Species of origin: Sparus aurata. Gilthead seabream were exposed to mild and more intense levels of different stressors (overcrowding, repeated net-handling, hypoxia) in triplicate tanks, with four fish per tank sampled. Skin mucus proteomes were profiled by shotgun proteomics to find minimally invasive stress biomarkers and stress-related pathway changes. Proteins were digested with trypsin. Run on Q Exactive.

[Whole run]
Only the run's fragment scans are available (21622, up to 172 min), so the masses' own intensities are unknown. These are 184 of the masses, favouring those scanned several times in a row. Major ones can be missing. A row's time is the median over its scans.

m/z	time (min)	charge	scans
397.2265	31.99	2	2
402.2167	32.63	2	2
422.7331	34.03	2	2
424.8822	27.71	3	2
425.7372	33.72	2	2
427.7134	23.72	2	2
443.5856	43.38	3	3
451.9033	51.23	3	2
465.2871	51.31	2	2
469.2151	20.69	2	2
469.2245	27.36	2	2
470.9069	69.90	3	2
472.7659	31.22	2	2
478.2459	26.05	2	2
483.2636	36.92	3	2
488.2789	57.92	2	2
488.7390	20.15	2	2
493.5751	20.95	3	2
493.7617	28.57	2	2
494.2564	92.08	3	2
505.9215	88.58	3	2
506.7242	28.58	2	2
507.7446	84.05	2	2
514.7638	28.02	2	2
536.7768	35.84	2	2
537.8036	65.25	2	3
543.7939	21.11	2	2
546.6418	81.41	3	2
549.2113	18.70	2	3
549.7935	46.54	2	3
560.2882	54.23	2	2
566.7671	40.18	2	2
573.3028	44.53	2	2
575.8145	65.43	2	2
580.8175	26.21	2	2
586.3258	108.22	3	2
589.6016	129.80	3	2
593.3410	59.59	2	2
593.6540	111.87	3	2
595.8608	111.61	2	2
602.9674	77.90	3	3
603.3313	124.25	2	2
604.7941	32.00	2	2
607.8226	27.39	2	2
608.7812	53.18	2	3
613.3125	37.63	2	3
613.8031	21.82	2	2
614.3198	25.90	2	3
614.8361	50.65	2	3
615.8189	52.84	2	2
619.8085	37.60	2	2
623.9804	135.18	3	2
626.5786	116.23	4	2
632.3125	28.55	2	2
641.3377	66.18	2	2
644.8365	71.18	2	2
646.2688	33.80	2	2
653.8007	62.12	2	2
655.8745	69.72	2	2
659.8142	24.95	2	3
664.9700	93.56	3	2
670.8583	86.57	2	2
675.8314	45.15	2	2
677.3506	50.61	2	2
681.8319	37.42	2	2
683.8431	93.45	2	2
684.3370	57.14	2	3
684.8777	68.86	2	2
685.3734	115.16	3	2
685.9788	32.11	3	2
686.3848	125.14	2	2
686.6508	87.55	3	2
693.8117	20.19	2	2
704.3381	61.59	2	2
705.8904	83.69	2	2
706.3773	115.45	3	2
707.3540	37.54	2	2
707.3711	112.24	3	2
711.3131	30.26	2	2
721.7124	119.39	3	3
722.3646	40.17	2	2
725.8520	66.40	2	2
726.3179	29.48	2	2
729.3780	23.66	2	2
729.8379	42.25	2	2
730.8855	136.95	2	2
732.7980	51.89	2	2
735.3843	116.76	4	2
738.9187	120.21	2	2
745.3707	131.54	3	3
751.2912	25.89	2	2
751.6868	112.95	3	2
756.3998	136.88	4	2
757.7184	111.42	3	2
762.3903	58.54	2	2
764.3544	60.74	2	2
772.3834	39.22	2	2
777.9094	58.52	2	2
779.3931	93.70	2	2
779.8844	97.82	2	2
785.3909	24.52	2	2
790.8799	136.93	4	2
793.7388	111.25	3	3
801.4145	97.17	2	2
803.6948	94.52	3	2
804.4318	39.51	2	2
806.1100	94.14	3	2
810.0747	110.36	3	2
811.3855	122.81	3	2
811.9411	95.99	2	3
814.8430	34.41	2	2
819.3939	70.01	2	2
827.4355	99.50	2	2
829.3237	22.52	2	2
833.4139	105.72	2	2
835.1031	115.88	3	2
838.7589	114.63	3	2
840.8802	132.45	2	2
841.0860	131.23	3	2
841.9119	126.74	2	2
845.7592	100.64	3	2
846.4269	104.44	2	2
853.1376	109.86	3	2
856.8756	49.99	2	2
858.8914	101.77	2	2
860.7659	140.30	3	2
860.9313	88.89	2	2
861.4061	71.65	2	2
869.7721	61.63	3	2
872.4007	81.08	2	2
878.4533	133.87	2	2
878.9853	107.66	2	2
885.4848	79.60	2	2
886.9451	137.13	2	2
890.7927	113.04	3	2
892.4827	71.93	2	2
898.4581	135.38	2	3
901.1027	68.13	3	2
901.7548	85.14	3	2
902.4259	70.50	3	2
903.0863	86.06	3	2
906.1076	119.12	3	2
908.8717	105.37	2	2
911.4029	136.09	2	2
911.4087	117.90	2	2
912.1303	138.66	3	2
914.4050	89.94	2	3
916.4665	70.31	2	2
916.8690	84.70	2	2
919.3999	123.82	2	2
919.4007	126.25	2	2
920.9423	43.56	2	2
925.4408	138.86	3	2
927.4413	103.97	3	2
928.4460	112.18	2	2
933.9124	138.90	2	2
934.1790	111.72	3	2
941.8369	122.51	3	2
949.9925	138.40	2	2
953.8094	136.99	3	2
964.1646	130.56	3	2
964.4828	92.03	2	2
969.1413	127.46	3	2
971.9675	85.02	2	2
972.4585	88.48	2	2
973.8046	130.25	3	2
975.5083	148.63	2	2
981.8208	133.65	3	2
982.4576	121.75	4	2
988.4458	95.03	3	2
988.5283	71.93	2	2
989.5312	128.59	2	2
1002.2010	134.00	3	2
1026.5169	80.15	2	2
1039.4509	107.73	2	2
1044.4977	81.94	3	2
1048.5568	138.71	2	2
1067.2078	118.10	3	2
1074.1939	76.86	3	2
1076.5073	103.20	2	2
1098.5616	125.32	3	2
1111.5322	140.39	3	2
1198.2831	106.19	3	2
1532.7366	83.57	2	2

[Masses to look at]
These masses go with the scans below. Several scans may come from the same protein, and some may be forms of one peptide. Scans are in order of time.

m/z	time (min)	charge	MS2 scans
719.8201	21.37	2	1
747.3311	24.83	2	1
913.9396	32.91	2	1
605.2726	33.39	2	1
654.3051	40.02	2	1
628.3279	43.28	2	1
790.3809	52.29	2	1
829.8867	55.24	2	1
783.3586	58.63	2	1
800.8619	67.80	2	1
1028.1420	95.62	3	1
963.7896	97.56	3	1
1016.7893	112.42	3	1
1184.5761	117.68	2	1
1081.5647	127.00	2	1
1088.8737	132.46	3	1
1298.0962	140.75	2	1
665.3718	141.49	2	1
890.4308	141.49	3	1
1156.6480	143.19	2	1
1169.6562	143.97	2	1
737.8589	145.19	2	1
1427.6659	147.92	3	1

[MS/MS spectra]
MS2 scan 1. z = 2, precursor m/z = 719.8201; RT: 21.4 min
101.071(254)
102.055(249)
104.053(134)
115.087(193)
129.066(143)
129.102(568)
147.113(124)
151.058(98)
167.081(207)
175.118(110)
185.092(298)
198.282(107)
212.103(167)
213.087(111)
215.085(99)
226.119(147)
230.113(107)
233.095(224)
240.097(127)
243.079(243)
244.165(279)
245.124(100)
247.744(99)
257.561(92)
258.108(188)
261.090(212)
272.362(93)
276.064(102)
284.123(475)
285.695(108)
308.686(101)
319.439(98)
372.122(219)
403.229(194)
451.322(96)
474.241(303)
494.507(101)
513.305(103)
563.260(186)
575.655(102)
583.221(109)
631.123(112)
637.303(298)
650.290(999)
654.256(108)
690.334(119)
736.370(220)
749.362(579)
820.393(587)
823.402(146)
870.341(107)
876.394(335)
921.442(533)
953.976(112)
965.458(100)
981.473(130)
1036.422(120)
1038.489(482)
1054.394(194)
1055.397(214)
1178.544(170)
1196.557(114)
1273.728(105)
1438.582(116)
Best match: EMEQTAVSC[Carbamidomethyl]GQAK 99%
Source protein: IkappaB kinase (IKBKB, A0A671YHB7)
Assigned peaks:
101.071(254) immonium Q
102.055(249) a1
104.053(134) immonium M
115.087(193) ?
129.066(143) ?
129.102(568) y1-H2O
147.113(124) y1
151.058(98) ?
167.081(207) ?
175.118(110) ?
185.092(298) ?
198.282(107) ?
212.103(167) ?
213.087(111) ?
215.085(99) ?
226.119(147) ?
230.113(107) ?
233.095(224) a2
240.097(127) ?
243.079(243) b2-H2O
244.165(279) ?
245.124(100) ?
247.744(99) ?
257.561(92) ?
258.108(188) ?
261.090(212) b2
272.362(93) ?
276.064(102) ?
284.123(475) ?
285.695(108) ?
308.686(101) ?
319.439(98) ?
372.122(219) b3-H2O
403.229(194) y4
451.322(96) ?
474.241(303) ?
494.507(101) ?
513.305(103) ?
563.260(186) y5
575.655(102) ?
583.221(109) ?
631.123(112) ?
637.303(298) ?
650.290(999) y6
654.256(108) ?
690.334(119) ?
736.370(220) ?
749.362(579) y7
820.393(587) y8
823.402(146) ?
870.341(107) ?
876.394(335) ?
921.442(533) y9
953.976(112) ?
965.458(100) ?
981.473(130) ?
1036.422(120) ?
1038.489(482) ?
1054.394(194) ?
1055.397(214) ?
1178.544(170) y11
1196.557(114) ?
1273.728(105) ?
1438.582(116) ?

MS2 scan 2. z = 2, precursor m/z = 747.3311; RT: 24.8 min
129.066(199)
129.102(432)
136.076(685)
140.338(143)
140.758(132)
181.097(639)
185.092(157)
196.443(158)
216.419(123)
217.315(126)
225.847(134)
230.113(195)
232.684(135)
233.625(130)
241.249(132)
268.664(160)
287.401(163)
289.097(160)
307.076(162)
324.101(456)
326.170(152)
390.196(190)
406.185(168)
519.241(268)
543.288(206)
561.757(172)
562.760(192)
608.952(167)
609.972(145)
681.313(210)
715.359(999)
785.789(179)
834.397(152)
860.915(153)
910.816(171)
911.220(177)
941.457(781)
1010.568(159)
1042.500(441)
Best match: YC[Carbamidomethyl]QTPEPVEENK 99%
Source protein: BRCA1-associated protein (BRAP, A0A671U1Q7)
Assigned peaks:
129.066(199) ?
129.102(432) y1-H2O
136.076(685) immonium Y
140.338(143) ?
140.758(132) ?
181.097(639) ?
185.092(157) ?
196.443(158) ?
216.419(123) ?
217.315(126) ?
225.847(134) ?
230.113(195) ?
232.684(135) ?
233.625(130) ?
241.249(132) ?
268.664(160) ?
287.401(163) ?
289.097(160) ?
307.076(162) ?
324.101(456) b2
326.170(152) int(EPV)
390.196(190) y3
406.185(168) ?
519.241(268) y4
543.288(206) ?
561.757(172) ?
562.760(192) ?
608.952(167) ?
609.972(145) ?
681.313(210) ?
715.359(999) y6
785.789(179) ?
834.397(152) ?
860.915(153) ?
910.816(171) ?
911.220(177) ?
941.457(781) y8
1010.568(159) ?
1042.500(441) y9

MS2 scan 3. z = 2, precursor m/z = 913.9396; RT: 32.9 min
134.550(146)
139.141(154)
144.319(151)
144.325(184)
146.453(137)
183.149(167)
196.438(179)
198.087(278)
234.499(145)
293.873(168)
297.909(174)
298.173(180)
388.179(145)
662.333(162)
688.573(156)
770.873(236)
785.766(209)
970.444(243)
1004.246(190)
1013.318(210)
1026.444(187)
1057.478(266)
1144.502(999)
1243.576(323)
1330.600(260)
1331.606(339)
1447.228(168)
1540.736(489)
Best match: GASAPLSVSSSSSSSSVSSR 90%
Source protein: Desmoplakin b (LOC115591463, A0A671W225)
Assigned peaks:
134.550(146) ?
139.141(154) ?
144.319(151) ?
144.325(184) ?
146.453(137) ?
183.149(167) ?
196.438(179) ?
198.087(278) b3-H2O
234.499(145) ?
293.873(168) ?
297.909(174) ?
298.173(180) int(PLS)
388.179(145) ?
662.333(162) ?
688.573(156) ?
770.873(236) y16(2+)
785.766(209) ?
970.444(243) y10
1004.246(190) ?
1013.318(210) ?
1026.444(187) ?
1057.478(266) y11
1144.502(999) y12
1243.576(323) y13
1330.600(260) y14
1331.606(339) y14 13C
1447.228(168) ?
1540.736(489) y16

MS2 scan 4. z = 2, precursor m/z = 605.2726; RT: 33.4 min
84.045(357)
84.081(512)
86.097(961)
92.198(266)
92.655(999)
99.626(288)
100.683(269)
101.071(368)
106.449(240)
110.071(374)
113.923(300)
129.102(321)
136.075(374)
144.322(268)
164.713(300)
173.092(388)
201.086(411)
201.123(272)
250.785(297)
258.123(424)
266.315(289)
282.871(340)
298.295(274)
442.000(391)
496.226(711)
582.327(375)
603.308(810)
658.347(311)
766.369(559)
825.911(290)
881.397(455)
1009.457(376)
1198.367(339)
Best match: AEQDYGELER 90%
Source protein: Myosin-10-like (myh14, A0A671X426)
Assigned peaks:
84.045(357) immonium E-H2O
84.081(512) ?
86.097(961) immonium L/I
92.198(266) ?
92.655(999) ?
99.626(288) ?
100.683(269) ?
101.071(368) immonium Q
106.449(240) ?
110.071(374) ?
113.923(300) ?
129.102(321) ?
136.075(374) immonium Y
144.322(268) ?
164.713(300) ?
173.092(388) a2
201.086(411) b2
201.123(272) ?
250.785(297) ?
258.123(424) ?
266.315(289) ?
282.871(340) ?
298.295(274) ?
442.000(391) ?
496.226(711) y8-H2O(2+)
582.327(375) ?
603.308(810) y5
658.347(311) ?
766.369(559) y6
825.911(290) ?
881.397(455) y7
1009.457(376) y8
1198.367(339) ?

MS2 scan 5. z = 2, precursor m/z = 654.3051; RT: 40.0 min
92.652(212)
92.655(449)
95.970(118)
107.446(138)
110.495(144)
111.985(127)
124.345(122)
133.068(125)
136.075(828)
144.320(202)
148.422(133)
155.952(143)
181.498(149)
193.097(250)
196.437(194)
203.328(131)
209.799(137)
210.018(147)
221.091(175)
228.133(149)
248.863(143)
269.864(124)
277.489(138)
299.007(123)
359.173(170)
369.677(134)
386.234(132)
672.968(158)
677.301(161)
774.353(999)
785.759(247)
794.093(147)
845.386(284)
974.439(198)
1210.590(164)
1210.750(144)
Best match: LGYEAPGC[Carbamidomethyl]GVER 90%
Source protein: m7GpppX diphosphatase (DCPS, A0A671Y491)
Assigned peaks:
92.652(212) ?
92.655(449) ?
95.970(118) ?
107.446(138) ?
110.495(144) ?
111.985(127) ?
124.345(122) ?
133.068(125) ?
136.075(828) immonium Y
144.320(202) ?
148.422(133) ?
155.952(143) ?
181.498(149) ?
193.097(250) ?
196.437(194) ?
203.328(131) ?
209.799(137) ?
210.018(147) ?
221.091(175) ?
228.133(149) ?
248.863(143) ?
269.864(124) ?
277.489(138) ?
299.007(123) ?
359.173(170) ?
369.677(134) ?
386.234(132) ?
672.968(158) ?
677.301(161) y6
774.353(999) y7
785.759(247) ?
794.093(147) ?
845.386(284) y8
974.439(198) y9
1210.590(164) ?
1210.750(144) ?

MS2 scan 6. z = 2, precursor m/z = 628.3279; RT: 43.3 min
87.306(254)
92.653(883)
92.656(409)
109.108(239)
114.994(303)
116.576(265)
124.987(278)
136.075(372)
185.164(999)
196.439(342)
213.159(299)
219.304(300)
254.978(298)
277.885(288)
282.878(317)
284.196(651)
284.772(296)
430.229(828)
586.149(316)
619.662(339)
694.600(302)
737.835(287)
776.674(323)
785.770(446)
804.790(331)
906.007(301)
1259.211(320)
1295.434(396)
Best match: VIAINAEDPDAK 90%
Source protein: inorganic diphosphatase (PPA2, A0A671X0U5)
Assigned peaks:
87.306(254) ?
92.653(883) ?
92.656(409) ?
109.108(239) ?
114.994(303) ?
116.576(265) ?
124.987(278) ?
136.075(372) ?
185.164(999) a2
196.439(342) ?
213.159(299) b2
219.304(300) ?
254.978(298) ?
277.885(288) ?
282.878(317) ?
284.196(651) b3
284.772(296) ?
430.229(828) y4
586.149(316) ?
619.662(339) ?
694.600(302) ?
737.835(287) ?
776.674(323) ?
785.770(446) ?
804.790(331) ?
906.007(301) ?
1259.211(320) ?
1295.434(396) ?

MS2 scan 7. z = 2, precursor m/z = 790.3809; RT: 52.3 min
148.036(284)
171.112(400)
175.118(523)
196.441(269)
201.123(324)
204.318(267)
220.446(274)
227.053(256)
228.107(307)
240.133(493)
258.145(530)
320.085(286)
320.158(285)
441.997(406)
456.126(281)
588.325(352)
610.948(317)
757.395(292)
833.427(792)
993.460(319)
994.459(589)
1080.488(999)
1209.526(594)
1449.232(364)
Best match: LGSLESC[Carbamidomethyl]SSAYLHR 99%
Source protein: Desmoplakin b (LOC115591463, A0A671W225)
Assigned peaks:
148.036(284) ?
171.112(400) b2
175.118(523) y1
196.441(269) ?
201.123(324) int(SL)
204.318(267) ?
220.446(274) ?
227.053(256) ?
228.107(307) ?
240.133(493) b3-H2O
258.145(530) b3
320.085(286) ?
320.158(285) ?
441.997(406) ?
456.126(281) ?
588.325(352) y4
610.948(317) ?
757.395(292) ?
833.427(792) y7
993.460(319) y8
994.459(589) ?
1080.488(999) y9
1209.526(594) y10
1449.232(364) ?

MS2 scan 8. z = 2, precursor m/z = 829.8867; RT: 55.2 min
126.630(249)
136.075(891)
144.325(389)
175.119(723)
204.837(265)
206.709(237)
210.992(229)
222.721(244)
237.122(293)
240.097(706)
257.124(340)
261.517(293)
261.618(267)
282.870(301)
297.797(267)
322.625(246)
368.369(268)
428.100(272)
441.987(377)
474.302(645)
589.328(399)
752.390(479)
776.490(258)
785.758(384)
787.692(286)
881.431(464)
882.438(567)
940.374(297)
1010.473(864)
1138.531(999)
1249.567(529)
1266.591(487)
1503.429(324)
Best match: YTQQQEEYDSVLR 99%
Source protein: Desmoplakin b (LOC115591463, A0A671W225)
Assigned peaks:
126.630(249) ?
136.075(891) immonium Y
144.325(389) ?
175.119(723) y1
204.837(265) ?
206.709(237) ?
210.992(229) ?
222.721(244) ?
237.122(293) a2
240.097(706) ?
257.124(340) int(QQ)
261.517(293) ?
261.618(267) ?
282.870(301) ?
297.797(267) ?
322.625(246) ?
368.369(268) ?
428.100(272) ?
441.987(377) ?
474.302(645) y4
589.328(399) y5
752.390(479) y6
776.490(258) ?
785.758(384) ?
787.692(286) ?
881.431(464) y7
882.438(567) ?
940.374(297) ?
1010.473(864) y8
1138.531(999) y9
1249.567(529) y10-NH3
1266.591(487) y10
1503.429(324) ?

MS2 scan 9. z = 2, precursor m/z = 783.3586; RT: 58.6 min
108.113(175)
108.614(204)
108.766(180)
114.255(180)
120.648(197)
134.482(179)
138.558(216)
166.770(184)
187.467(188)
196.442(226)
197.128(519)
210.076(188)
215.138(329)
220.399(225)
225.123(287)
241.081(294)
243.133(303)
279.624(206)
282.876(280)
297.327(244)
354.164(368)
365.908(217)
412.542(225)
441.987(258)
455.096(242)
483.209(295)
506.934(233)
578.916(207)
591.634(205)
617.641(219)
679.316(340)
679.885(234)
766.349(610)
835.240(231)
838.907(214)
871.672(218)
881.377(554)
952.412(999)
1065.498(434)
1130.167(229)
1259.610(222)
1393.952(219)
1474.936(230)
Best match: ELEELADSGQSMTR 90%
Source protein: Myosin-10-like (myh14, A0A671X426)
Assigned peaks:
108.113(175) ?
108.614(204) ?
108.766(180) ?
114.255(180) ?
120.648(197) ?
134.482(179) ?
138.558(216) ?
166.770(184) ?
187.467(188) ?
196.442(226) ?
197.128(519) ?
210.076(188) ?
215.138(329) a2
220.399(225) ?
225.123(287) b2-H2O
241.081(294) ?
243.133(303) b2
279.624(206) ?
282.876(280) ?
297.327(244) ?
354.164(368) b3-H2O
365.908(217) ?
412.542(225) ?
441.987(258) ?
455.096(242) ?
483.209(295) b4-H2O
506.934(233) ?
578.916(207) ?
591.634(205) ?
617.641(219) ?
679.316(340) y6
679.885(234) ?
766.349(610) y7
835.240(231) ?
838.907(214) ?
871.672(218) ?
881.377(554) y8
952.412(999) y9
1065.498(434) y10
1130.167(229) ?
1259.610(222) ?
1393.952(219) ?
1474.936(230) ?

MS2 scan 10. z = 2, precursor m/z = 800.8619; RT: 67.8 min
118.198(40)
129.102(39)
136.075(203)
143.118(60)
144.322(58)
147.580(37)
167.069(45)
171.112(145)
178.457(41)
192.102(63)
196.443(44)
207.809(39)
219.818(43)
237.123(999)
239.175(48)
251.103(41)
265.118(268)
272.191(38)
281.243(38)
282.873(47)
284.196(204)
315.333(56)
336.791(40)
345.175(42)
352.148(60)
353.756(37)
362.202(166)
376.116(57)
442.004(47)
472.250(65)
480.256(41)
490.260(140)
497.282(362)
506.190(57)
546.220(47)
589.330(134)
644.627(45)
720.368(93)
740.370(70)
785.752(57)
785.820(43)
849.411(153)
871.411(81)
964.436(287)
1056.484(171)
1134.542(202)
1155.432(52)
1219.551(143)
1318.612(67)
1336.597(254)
Best match: TYSDGLDEMVQSQK 99%
Source protein: Anterior gradient 1 (agr1, A0A671VTW1)
Assigned peaks:
118.198(40) ?
129.102(39) y1-H2O
136.075(203) immonium Y
143.118(60) int(GL-CO)
144.322(58) ?
147.580(37) ?
167.069(45) ?
171.112(145) int(GL)
178.457(41) ?
192.102(63) ?
196.443(44) ?
207.809(39) ?
219.818(43) ?
237.123(999) a2
239.175(48) ?
251.103(41) int(YS)
265.118(268) b2
272.191(38) ?
281.243(38) ?
282.873(47) ?
284.196(204) ?
315.333(56) ?
336.791(40) ?
345.175(42) y3-NH3
352.148(60) b3
353.756(37) ?
362.202(166) y3
376.116(57) int(DEM)
442.004(47) ?
472.250(65) y4-H2O
480.256(41) ?
490.260(140) y4
497.282(362) ?
506.190(57) b5-H2O
546.220(47) ?
589.330(134) y5
644.627(45) ?
720.368(93) y6
740.370(70) ?
785.752(57) ?
785.820(43) ?
849.411(153) y7
871.411(81) ?
964.436(287) y8
1056.484(171) ?
1134.542(202) y10
1155.432(52) ?
1219.551(143) ?
1318.612(67) ?
1336.597(254) y12

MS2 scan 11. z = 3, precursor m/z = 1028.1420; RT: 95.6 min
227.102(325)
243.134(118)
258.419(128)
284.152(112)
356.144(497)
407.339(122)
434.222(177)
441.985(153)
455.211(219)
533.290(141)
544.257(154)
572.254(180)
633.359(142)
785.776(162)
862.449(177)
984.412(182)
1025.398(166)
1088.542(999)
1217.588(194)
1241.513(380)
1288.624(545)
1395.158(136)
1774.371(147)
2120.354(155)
Best match: LEEAEPDEAGAEPEEVVAEPETEVVESAK 90%
Source protein: H/ACA ribonucleoprotein complex subunit DKC1 (dkc1, A0A671YGE6)
Assigned peaks:
227.102(325) int(EP)
243.134(118) b2
258.419(128) ?
284.152(112) ?
356.144(497) int(EPE)
407.339(122) ?
434.222(177) y4
441.985(153) ?
455.211(219) int(PEEV)
533.290(141) y5
544.257(154) a5
572.254(180) b5
633.359(142) ?
785.776(162) ?
862.449(177) y8
984.412(182) b9
1025.398(166) ?
1088.542(999) y10
1217.588(194) y11
1241.513(380) b12
1288.624(545) y12
1395.158(136) ?
1774.371(147) ?
2120.354(155) ?

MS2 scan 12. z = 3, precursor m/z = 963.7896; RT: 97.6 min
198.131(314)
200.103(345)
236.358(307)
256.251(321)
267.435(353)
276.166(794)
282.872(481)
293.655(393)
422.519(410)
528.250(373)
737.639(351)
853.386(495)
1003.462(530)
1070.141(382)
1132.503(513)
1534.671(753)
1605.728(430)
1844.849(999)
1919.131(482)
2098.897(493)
Best match: AQSATIGDTLSPAAATTAEEAMSVSHDTR 90%
Source protein: BCL2-associated athanogene 6 (BAG6, A0A671W2E7)
Assigned peaks:
198.131(314) ?
200.103(345) b2
236.358(307) ?
256.251(321) ?
267.435(353) ?
276.166(794) y2
282.872(481) ?
293.655(393) ?
422.519(410) ?
528.250(373) y4
737.639(351) ?
853.386(495) ?
1003.462(530) y9
1070.141(382) ?
1132.503(513) y10
1534.671(753) y14
1605.728(430) y15
1844.849(999) y18
1919.131(482) ?
2098.897(493) ?

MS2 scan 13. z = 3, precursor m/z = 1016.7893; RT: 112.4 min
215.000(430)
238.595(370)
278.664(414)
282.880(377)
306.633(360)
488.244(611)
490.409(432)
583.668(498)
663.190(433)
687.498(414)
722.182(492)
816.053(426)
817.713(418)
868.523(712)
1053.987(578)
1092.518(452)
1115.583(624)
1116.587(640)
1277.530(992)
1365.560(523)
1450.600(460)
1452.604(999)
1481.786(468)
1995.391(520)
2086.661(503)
Best match: C[Carbamidomethyl]C[Carbamidomethyl]GDNDPIDVC[Carbamidomethyl]EIGTQVC[Carbamidomethyl]SPGQVIQVK 60%
Source protein: inorganic diphosphatase (PPA2, A0A671X0U5), if the peptide is right
Assigned peaks:
215.000(430) ?
238.595(370) ?
278.664(414) ?
282.880(377) ?
306.633(360) ?
488.244(611) ?
490.409(432) ?
583.668(498) ?
663.190(433) ?
687.498(414) ?
722.182(492) b6
816.053(426) ?
817.713(418) ?
868.523(712) y8
1053.987(578) ?
1092.518(452) ?
1115.583(624) y10
1116.587(640) y10 13C
1277.530(992) ?
1365.560(523) ?
1450.600(460) ?
1452.604(999) ?
1481.786(468) ?
1995.391(520) ?
2086.661(503) ?

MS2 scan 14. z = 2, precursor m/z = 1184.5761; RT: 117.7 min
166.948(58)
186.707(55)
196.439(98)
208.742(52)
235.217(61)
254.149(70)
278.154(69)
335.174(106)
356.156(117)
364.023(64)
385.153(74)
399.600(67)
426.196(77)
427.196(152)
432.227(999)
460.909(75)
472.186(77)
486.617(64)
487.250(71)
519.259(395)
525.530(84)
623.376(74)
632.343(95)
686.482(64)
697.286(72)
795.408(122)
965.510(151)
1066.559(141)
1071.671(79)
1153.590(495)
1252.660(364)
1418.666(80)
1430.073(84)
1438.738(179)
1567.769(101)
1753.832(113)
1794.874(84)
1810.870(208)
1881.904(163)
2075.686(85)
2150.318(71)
Best match: ISANTAGGEEWVSTGLYLSPGMK 75%
Assigned peaks:
166.948(58) ?
186.707(55) ?
196.439(98) ?
208.742(52) ?
235.217(61) ?
254.149(70) b3-H2O
278.154(69) y2
335.174(106) y3
356.156(117) ?
364.023(64) ?
385.153(74) ?
399.600(67) ?
426.196(77) ?
427.196(152) ?
432.227(999) y4
460.909(75) ?
472.186(77) ?
486.617(64) ?
487.250(71) b5
519.259(395) y5
525.530(84) ?
623.376(74) ?
632.343(95) y6
686.482(64) ?
697.286(72) ?
795.408(122) y7
965.510(151) y9
1066.559(141) y10
1071.671(79) ?
1153.590(495) y11
1252.660(364) y12
1418.666(80) ?
1430.073(84) ?
1438.738(179) y13
1567.769(101) y14
1753.832(113) y16
1794.874(84) ?
1810.870(208) y17
1881.904(163) y18
2075.686(85) ?
2150.318(71) ?

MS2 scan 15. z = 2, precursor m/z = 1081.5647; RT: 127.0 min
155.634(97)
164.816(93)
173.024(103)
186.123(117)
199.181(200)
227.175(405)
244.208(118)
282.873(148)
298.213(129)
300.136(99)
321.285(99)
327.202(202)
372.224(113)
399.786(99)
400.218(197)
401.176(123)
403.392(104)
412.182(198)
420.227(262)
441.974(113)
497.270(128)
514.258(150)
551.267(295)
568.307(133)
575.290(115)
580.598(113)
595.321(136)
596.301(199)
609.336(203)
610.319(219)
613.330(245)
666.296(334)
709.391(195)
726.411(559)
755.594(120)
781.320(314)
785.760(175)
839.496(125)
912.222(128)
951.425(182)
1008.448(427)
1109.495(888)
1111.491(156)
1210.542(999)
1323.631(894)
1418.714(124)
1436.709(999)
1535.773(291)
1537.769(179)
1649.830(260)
Best match: ILASGANVLLTTGGIDDMC[Carbamidomethyl]LK 99%
Source protein: T-complex protein 1 subunit alpha (TCP1, A0A671UZ95)
Assigned peaks:
155.634(97) ?
164.816(93) ?
173.024(103) ?
186.123(117) ?
199.181(200) a2
227.175(405) b2
244.208(118) ?
282.873(148) ?
298.213(129) b3
300.136(99) ?
321.285(99) ?
327.202(202) int(NVL)
372.224(113) ?
399.786(99) ?
400.218(197) ?
401.176(123) ?
403.392(104) ?
412.182(198) ?
420.227(262) y3
441.974(113) ?
497.270(128) ?
514.258(150) ?
551.267(295) y4
568.307(133) ?
575.290(115) ?
580.598(113) ?
595.321(136) ?
596.301(199) ?
609.336(203) b7-H2O
610.319(219) b7-NH3
613.330(245) ?
666.296(334) y5
709.391(195) b8-NH3
726.411(559) b8
755.594(120) ?
781.320(314) y6
785.760(175) ?
839.496(125) b9
912.222(128) ?
951.425(182) y8
1008.448(427) y9
1109.495(888) y10
1111.491(156) ?
1210.542(999) y11
1323.631(894) y12
1418.714(124) ?
1436.709(999) y13
1535.773(291) y14
1537.769(179) ?
1649.830(260) y15

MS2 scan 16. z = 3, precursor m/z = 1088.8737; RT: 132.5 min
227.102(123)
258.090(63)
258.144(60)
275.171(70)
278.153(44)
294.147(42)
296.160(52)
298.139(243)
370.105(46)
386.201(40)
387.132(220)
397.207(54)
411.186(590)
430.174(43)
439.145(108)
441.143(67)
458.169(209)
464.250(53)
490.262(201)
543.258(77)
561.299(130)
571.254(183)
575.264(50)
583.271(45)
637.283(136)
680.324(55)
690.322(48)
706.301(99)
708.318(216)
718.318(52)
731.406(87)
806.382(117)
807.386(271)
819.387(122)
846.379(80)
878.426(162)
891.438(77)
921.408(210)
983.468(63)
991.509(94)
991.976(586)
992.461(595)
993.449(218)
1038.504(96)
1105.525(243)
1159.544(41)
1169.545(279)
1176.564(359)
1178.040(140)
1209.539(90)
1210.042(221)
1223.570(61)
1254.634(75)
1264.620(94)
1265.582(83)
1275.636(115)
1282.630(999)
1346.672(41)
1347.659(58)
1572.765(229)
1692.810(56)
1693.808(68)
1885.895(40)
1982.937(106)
Best match: not identified

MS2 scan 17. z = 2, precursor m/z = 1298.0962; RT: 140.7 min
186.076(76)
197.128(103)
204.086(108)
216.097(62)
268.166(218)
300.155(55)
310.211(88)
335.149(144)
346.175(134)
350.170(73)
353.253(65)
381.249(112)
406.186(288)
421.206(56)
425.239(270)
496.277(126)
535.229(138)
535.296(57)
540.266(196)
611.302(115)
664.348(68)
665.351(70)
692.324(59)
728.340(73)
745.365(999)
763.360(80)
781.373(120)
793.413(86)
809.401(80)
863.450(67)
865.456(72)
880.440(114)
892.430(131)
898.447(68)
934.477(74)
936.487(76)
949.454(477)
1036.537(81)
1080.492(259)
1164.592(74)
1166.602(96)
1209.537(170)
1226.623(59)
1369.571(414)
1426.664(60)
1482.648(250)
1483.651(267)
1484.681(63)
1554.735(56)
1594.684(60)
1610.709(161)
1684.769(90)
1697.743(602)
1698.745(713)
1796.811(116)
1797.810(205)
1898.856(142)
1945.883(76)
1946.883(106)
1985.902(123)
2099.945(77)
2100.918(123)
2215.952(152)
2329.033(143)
Best match: unassigned

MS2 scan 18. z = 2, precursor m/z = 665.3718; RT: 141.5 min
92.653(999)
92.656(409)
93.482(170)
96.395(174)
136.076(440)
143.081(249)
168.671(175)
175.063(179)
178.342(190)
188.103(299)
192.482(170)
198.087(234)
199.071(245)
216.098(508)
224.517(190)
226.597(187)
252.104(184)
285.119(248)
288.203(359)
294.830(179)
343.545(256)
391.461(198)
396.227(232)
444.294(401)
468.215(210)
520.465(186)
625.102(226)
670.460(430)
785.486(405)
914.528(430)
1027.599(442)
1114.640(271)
Best match: NTSLEDLLGVLR 99%
Source protein: Desmoplakin b (LOC115591463, A0A671W225)
Assigned peaks:
92.653(999) ?
92.656(409) ?
93.482(170) ?
96.395(174) ?
136.076(440) ?
143.081(249) ?
168.671(175) ?
175.063(179) ?
178.342(190) ?
188.103(299) a2
192.482(170) ?
198.087(234) b2-H2O
199.071(245) b2-NH3
216.098(508) b2
224.517(190) ?
226.597(187) ?
252.104(184) ?
285.119(248) b3-H2O
288.203(359) y2
294.830(179) ?
343.545(256) ?
391.461(198) ?
396.227(232) ?
444.294(401) y4
468.215(210) ?
520.465(186) ?
625.102(226) ?
670.460(430) y6
785.486(405) y7
914.528(430) y8
1027.599(442) y9
1114.640(271) y10

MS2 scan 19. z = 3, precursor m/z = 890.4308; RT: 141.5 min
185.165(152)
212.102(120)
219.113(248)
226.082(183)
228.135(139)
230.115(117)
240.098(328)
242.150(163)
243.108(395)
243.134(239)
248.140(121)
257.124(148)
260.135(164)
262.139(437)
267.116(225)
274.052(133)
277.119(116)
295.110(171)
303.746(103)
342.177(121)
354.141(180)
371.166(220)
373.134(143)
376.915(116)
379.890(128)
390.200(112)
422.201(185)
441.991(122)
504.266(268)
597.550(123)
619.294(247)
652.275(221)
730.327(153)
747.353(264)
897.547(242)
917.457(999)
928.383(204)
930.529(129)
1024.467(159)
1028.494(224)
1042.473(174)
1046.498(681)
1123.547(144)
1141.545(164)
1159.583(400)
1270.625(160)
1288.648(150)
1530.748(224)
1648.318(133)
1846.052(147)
Best match: YMTQQFELVNQQLEGIQDEIDK 90%
Source protein: Rapunzel 5 (rpz5, A0A671W2N1)
Assigned peaks:
185.165(152) ?
212.102(120) int(TQ-H2O)
219.113(248) ?
226.082(183) ?
228.135(139) ?
230.115(117) int(TQ)
240.098(328) ?
242.150(163) int(QL)
243.108(395) int(NQ)
243.134(239) int(EL)
248.140(121) ?
257.124(148) int(QQ)
260.135(164) ?
262.139(437) y2
267.116(225) a2
274.052(133) ?
277.119(116) int(FE)
295.110(171) b2
303.746(103) ?
342.177(121) int(VNQ)
354.141(180) ?
371.166(220) int(NQQ)
373.134(143) int(QDE)
376.915(116) ?
379.890(128) ?
390.200(112) int(FEL)
422.201(185) ?
441.991(122) ?
504.266(268) y4
597.550(123) ?
619.294(247) y5
652.275(221) b5
730.327(153) y6-NH3
747.353(264) y6
897.547(242) ?
917.457(999) y8
928.383(204) b7
930.529(129) ?
1024.467(159) ?
1028.494(224) y9-H2O
1042.473(174) ?
1046.498(681) y9
1123.547(144) ?
1141.545(164) ?
1159.583(400) y10
1270.625(160) y11-NH3
1288.648(150) ?
1530.748(224) ?
1648.318(133) ?
1846.052(147) ?

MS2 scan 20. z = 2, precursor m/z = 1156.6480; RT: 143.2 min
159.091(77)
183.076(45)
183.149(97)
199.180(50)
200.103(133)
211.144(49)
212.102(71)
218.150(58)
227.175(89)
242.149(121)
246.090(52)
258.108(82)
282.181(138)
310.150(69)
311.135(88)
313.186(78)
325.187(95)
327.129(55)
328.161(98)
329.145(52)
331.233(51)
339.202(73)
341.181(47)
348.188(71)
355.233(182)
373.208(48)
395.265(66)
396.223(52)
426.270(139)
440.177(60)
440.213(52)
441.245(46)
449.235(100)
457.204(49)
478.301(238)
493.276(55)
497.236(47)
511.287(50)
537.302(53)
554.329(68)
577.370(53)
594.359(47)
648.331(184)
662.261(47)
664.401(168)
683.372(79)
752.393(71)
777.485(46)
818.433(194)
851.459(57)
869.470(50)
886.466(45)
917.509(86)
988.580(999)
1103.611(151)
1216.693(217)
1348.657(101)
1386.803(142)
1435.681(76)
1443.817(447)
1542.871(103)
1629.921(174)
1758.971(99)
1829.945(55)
Best match: LLQAQESVGGILDPNLSVFLAK 99%
Source protein: Desmoplakin b (LOC115591463, A0A671W225)
Assigned peaks:
159.091(77) ?
183.076(45) ?
183.149(97) ?
199.180(50) a2
200.103(133) int(QA)
211.144(49) ?
212.102(71) int(PN)
218.150(58) y2
227.175(89) b2
242.149(121) int(LQ)
246.090(52) ?
258.108(82) int(QE)
282.181(138) ?
310.150(69) ?
311.135(88) int(AQE-H2O)
313.186(78) int(LQA)
325.187(95) int(PNL)
327.129(55) int(DPN)
328.161(98) int(QAQ)
329.145(52) int(AQE)
331.233(51) y3
339.202(73) ?
341.181(47) ?
348.188(71) ?
355.233(182) b3
373.208(48) ?
395.265(66) ?
396.223(52) ?
426.270(139) b4
440.177(60) ?
440.213(52) int(LDPN)
441.245(46) int(LQAQ)
449.235(100) ?
457.204(49) int(QAQE)
478.301(238) y4
493.276(55) ?
497.236(47) ?
511.287(50) int(PNLSV)
537.302(53) b5-NH3
554.329(68) b5
577.370(53) y5
594.359(47) ?
648.331(184) ?
662.261(47) ?
664.401(168) y6
683.372(79) b6
752.393(71) b7-H2O
777.485(46) y7
818.433(194) ?
851.459(57) b8-H2O
869.470(50) b8
886.466(45) ?
917.509(86) ?
988.580(999) y9
1103.611(151) y10
1216.693(217) y11
1348.657(101) ?
1386.803(142) y13
1435.681(76) ?
1443.817(447) y14
1542.871(103) ?
1629.921(174) y16
1758.971(99) y17
1829.945(55) ?

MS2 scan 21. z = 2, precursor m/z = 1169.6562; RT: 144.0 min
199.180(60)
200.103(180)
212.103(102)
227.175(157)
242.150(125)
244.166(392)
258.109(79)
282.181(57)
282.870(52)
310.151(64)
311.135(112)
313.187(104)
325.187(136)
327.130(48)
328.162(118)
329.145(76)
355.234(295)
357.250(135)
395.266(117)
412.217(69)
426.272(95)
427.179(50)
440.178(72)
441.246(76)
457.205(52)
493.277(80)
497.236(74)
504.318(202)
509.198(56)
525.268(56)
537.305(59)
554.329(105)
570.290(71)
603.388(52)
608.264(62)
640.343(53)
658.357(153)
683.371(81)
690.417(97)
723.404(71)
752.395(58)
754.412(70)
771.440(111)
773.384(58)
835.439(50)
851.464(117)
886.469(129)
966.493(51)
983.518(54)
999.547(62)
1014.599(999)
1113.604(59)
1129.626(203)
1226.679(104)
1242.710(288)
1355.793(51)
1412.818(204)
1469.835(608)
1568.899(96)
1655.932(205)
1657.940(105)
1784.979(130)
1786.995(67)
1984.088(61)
Best match: LLQAQESVGGILDPNLSVFLPK 99%
Source protein: Desmoplakin b (LOC115591463, A0A671W225)
Assigned peaks:
199.180(60) a2
200.103(180) int(QA)
212.103(102) int(PN)
227.175(157) b2
242.150(125) int(LQ)
244.166(392) y2
258.109(79) int(QE)
282.181(57) ?
282.870(52) ?
310.151(64) ?
311.135(112) int(AQE-H2O)
313.187(104) int(LQA)
325.187(136) int(PNL)
327.130(48) int(DPN)
328.162(118) int(QAQ)
329.145(76) int(AQE)
355.234(295) b3
357.250(135) y3
395.266(117) ?
412.217(69) int(PNLS)
426.272(95) b4
427.179(50) ?
440.178(72) ?
441.246(76) int(LQAQ)
457.205(52) int(QAQE)
493.277(80) ?
497.236(74) ?
504.318(202) y4
509.198(56) ?
525.268(56) ?
537.305(59) b5-NH3
554.329(105) b5
570.290(71) ?
603.388(52) y5
608.264(62) ?
640.343(53) ?
658.357(153) int(PNLSVF)
683.371(81) b6
690.417(97) y6
723.404(71) ?
752.395(58) b7-H2O
754.412(70) ?
771.440(111) ?
773.384(58) ?
835.439(50) ?
851.464(117) b8-H2O
886.469(129) ?
966.493(51) b10-NH3
983.518(54) b10
999.547(62) ?
1014.599(999) y9
1113.604(59) ?
1129.626(203) y10
1226.679(104) ?
1242.710(288) y11
1355.793(51) y12
1412.818(204) y13
1469.835(608) y14
1568.899(96) y15
1655.932(205) y16
1657.940(105) ?
1784.979(130) y17
1786.995(67) ?
1984.088(61) y19

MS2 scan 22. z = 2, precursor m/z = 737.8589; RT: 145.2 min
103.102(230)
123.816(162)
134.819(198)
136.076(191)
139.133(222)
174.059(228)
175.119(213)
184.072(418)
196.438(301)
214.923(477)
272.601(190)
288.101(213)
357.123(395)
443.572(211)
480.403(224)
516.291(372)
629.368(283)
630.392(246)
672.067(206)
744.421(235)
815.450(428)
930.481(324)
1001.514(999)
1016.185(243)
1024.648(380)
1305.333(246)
Best match: [Acetyl]-MNSVADWLVQNR 99%
Source protein: Rapunzel 5 (rpz5, A0A671W2N1)
Assigned peaks:
103.102(230) ?
123.816(162) ?
134.819(198) ?
136.076(191) ?
139.133(222) ?
174.059(228) b1
175.119(213) y1
184.072(418) ?
196.438(301) ?
214.923(477) ?
272.601(190) ?
288.101(213) b2
357.123(395) b3-H2O
443.572(211) ?
480.403(224) ?
516.291(372) y4
629.368(283) y5
630.392(246) ?
672.067(206) ?
744.421(235) ?
815.450(428) y6
930.481(324) y7
1001.514(999) y8
1016.185(243) ?
1024.648(380) ?
1305.333(246) ?

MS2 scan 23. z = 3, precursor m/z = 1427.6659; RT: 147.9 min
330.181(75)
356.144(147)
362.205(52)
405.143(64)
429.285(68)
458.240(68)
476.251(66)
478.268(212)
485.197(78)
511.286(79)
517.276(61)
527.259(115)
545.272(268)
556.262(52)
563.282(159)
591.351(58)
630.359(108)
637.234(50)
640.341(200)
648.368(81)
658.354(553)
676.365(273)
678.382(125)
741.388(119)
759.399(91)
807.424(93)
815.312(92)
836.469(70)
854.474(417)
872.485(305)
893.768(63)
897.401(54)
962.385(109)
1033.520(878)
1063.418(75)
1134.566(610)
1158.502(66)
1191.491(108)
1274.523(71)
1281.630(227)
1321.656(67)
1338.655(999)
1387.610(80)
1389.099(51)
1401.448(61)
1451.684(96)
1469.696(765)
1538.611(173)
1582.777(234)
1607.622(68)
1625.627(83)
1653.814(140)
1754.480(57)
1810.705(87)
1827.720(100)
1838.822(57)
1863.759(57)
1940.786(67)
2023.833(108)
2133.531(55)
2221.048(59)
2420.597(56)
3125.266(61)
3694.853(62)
Best match: FLTGGSIPVPGQSDSENFTQTMDSMAIMGFTPEESLSMLK 90%
Source protein: Myosin-10-like (myh14, A0A671X426)
Assigned peaks:
330.181(75) ?
356.144(147) int(PEE)
362.205(52) b3
405.143(64) int(DSMA)
429.285(68) ?
458.240(68) b5-H2O
476.251(66) b5
478.268(212) y4
485.197(78) int(PGQSD)
511.286(79) ?
517.276(61) ?
527.259(115) ?
545.272(268) b6-H2O
556.262(52) int(PEESL)
563.282(159) b6
591.351(58) y5
630.359(108) ?
637.234(50) ?
640.341(200) ?
648.368(81) a7
658.354(553) b7-H2O
676.365(273) b7
678.382(125) y6
741.388(119) ?
759.399(91) ?
807.424(93) y7
815.312(92) ?
836.469(70) ?
854.474(417) b9-H2O
872.485(305) b9
893.768(63) ?
897.401(54) ?
962.385(109) ?
1033.520(878) y9
1063.418(75) ?
1134.566(610) y10
1158.502(66) ?
1191.491(108) ?
1274.523(71) ?
1281.630(227) y11
1321.656(67) ?
1338.655(999) y12
1387.610(80) ?
1389.099(51) ?
1401.448(61) ?
1451.684(96) y13-H2O
1469.696(765) y13
1538.611(173) ?
1582.777(234) y14
1607.622(68) ?
1625.627(83) ?
1653.814(140) y15
1754.480(57) ?
1810.705(87) ?
1827.720(100) ?
1838.822(57) ?
1863.759(57) ?
1940.786(67) ?
2023.833(108) ?
2133.531(55) ?
2221.048(59) ?
2420.597(56) ?
3125.266(61) ?
3694.853(62) ?

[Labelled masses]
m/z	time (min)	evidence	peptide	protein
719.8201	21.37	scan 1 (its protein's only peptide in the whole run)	EMEQTAVSC[Carbamidomethyl]GQAK	IKBKB (rests on one peptide)
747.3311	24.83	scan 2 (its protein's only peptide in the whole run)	YC[Carbamidomethyl]QTPEPVEENK	BRAP (rests on one peptide)
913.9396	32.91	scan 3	GASAPLSVSSSSSSSSVSSR	Desmoplakin b (A0A671W225)
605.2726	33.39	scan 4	AEQDYGELER	myh14
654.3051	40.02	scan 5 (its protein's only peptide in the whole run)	LGYEAPGC[Carbamidomethyl]GVER	DCPS (rests on one peptide)
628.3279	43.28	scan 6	VIAINAEDPDAK	PPA2
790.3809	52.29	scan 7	LGSLESC[Carbamidomethyl]SSAYLHR	Desmoplakin b (A0A671W225)
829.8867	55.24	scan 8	YTQQQEEYDSVLR	Desmoplakin b (A0A671W225)
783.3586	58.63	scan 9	ELEELADSGQSMTR	myh14
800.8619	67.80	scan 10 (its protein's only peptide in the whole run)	TYSDGLDEMVQSQK	agr1 (rests on one peptide)
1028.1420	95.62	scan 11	LEEAEPDEAGAEPEEVVAEPETEVVESAK	dkc1
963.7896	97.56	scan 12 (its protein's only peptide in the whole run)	AQSATIGDTLSPAAATTAEEAMSVSHDTR	BAG6 (rests on one peptide)
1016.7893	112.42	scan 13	C[Carbamidomethyl]C[Carbamidomethyl]GDNDPIDVC[Carbamidomethyl]EIGTQVC[Carbamidomethyl]SPGQVIQVK (uncertain)	PPA2, if the peptide is right
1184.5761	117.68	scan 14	ISANTAGGEEWVSTGLYLSPGMK (uncertain)	-
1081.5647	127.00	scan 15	ILASGANVLLTTGGIDDMC[Carbamidomethyl]LK	TCP1
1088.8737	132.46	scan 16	unassigned	-
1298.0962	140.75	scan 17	unassigned	-
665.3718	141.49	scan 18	NTSLEDLLGVLR	Desmoplakin b (A0A671W225)
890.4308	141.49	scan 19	YMTQQFELVNQQLEGIQDEIDK	rpz5
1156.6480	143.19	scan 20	LLQAQESVGGILDPNLSVFLAK	Desmoplakin b (A0A671W225)
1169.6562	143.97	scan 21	LLQAQESVGGILDPNLSVFLPK	Desmoplakin b (A0A671W225)
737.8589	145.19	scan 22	[Acetyl]-MNSVADWLVQNR	rpz5
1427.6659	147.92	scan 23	FLTGGSIPVPGQSDSENFTQTMDSMAIMGFTPEESLSMLK	myh14

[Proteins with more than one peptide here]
- Scans 3, 7, 8, 18, 20 and 21: 6 peptides of Desmoplakin b (LOC115591463, A0A671W225). These scans cover residues 434-445, 848-861, 1227-1239, 2100-2121, 2586-2607 and 4346-4365 of its 4676 residues.
- Scans 4, 9 and 23: 3 peptides of Myosin-10-like (myh14, A0A671X426). These scans cover residues 326-365, 915-924 and 1950-1963 of its 2039 residues.
- Scans 19 and 22: 2 peptides of Rapunzel 5 (rpz5, A0A671W2N1). These scans cover residues 1-12 and 61-82 of its 393 residues.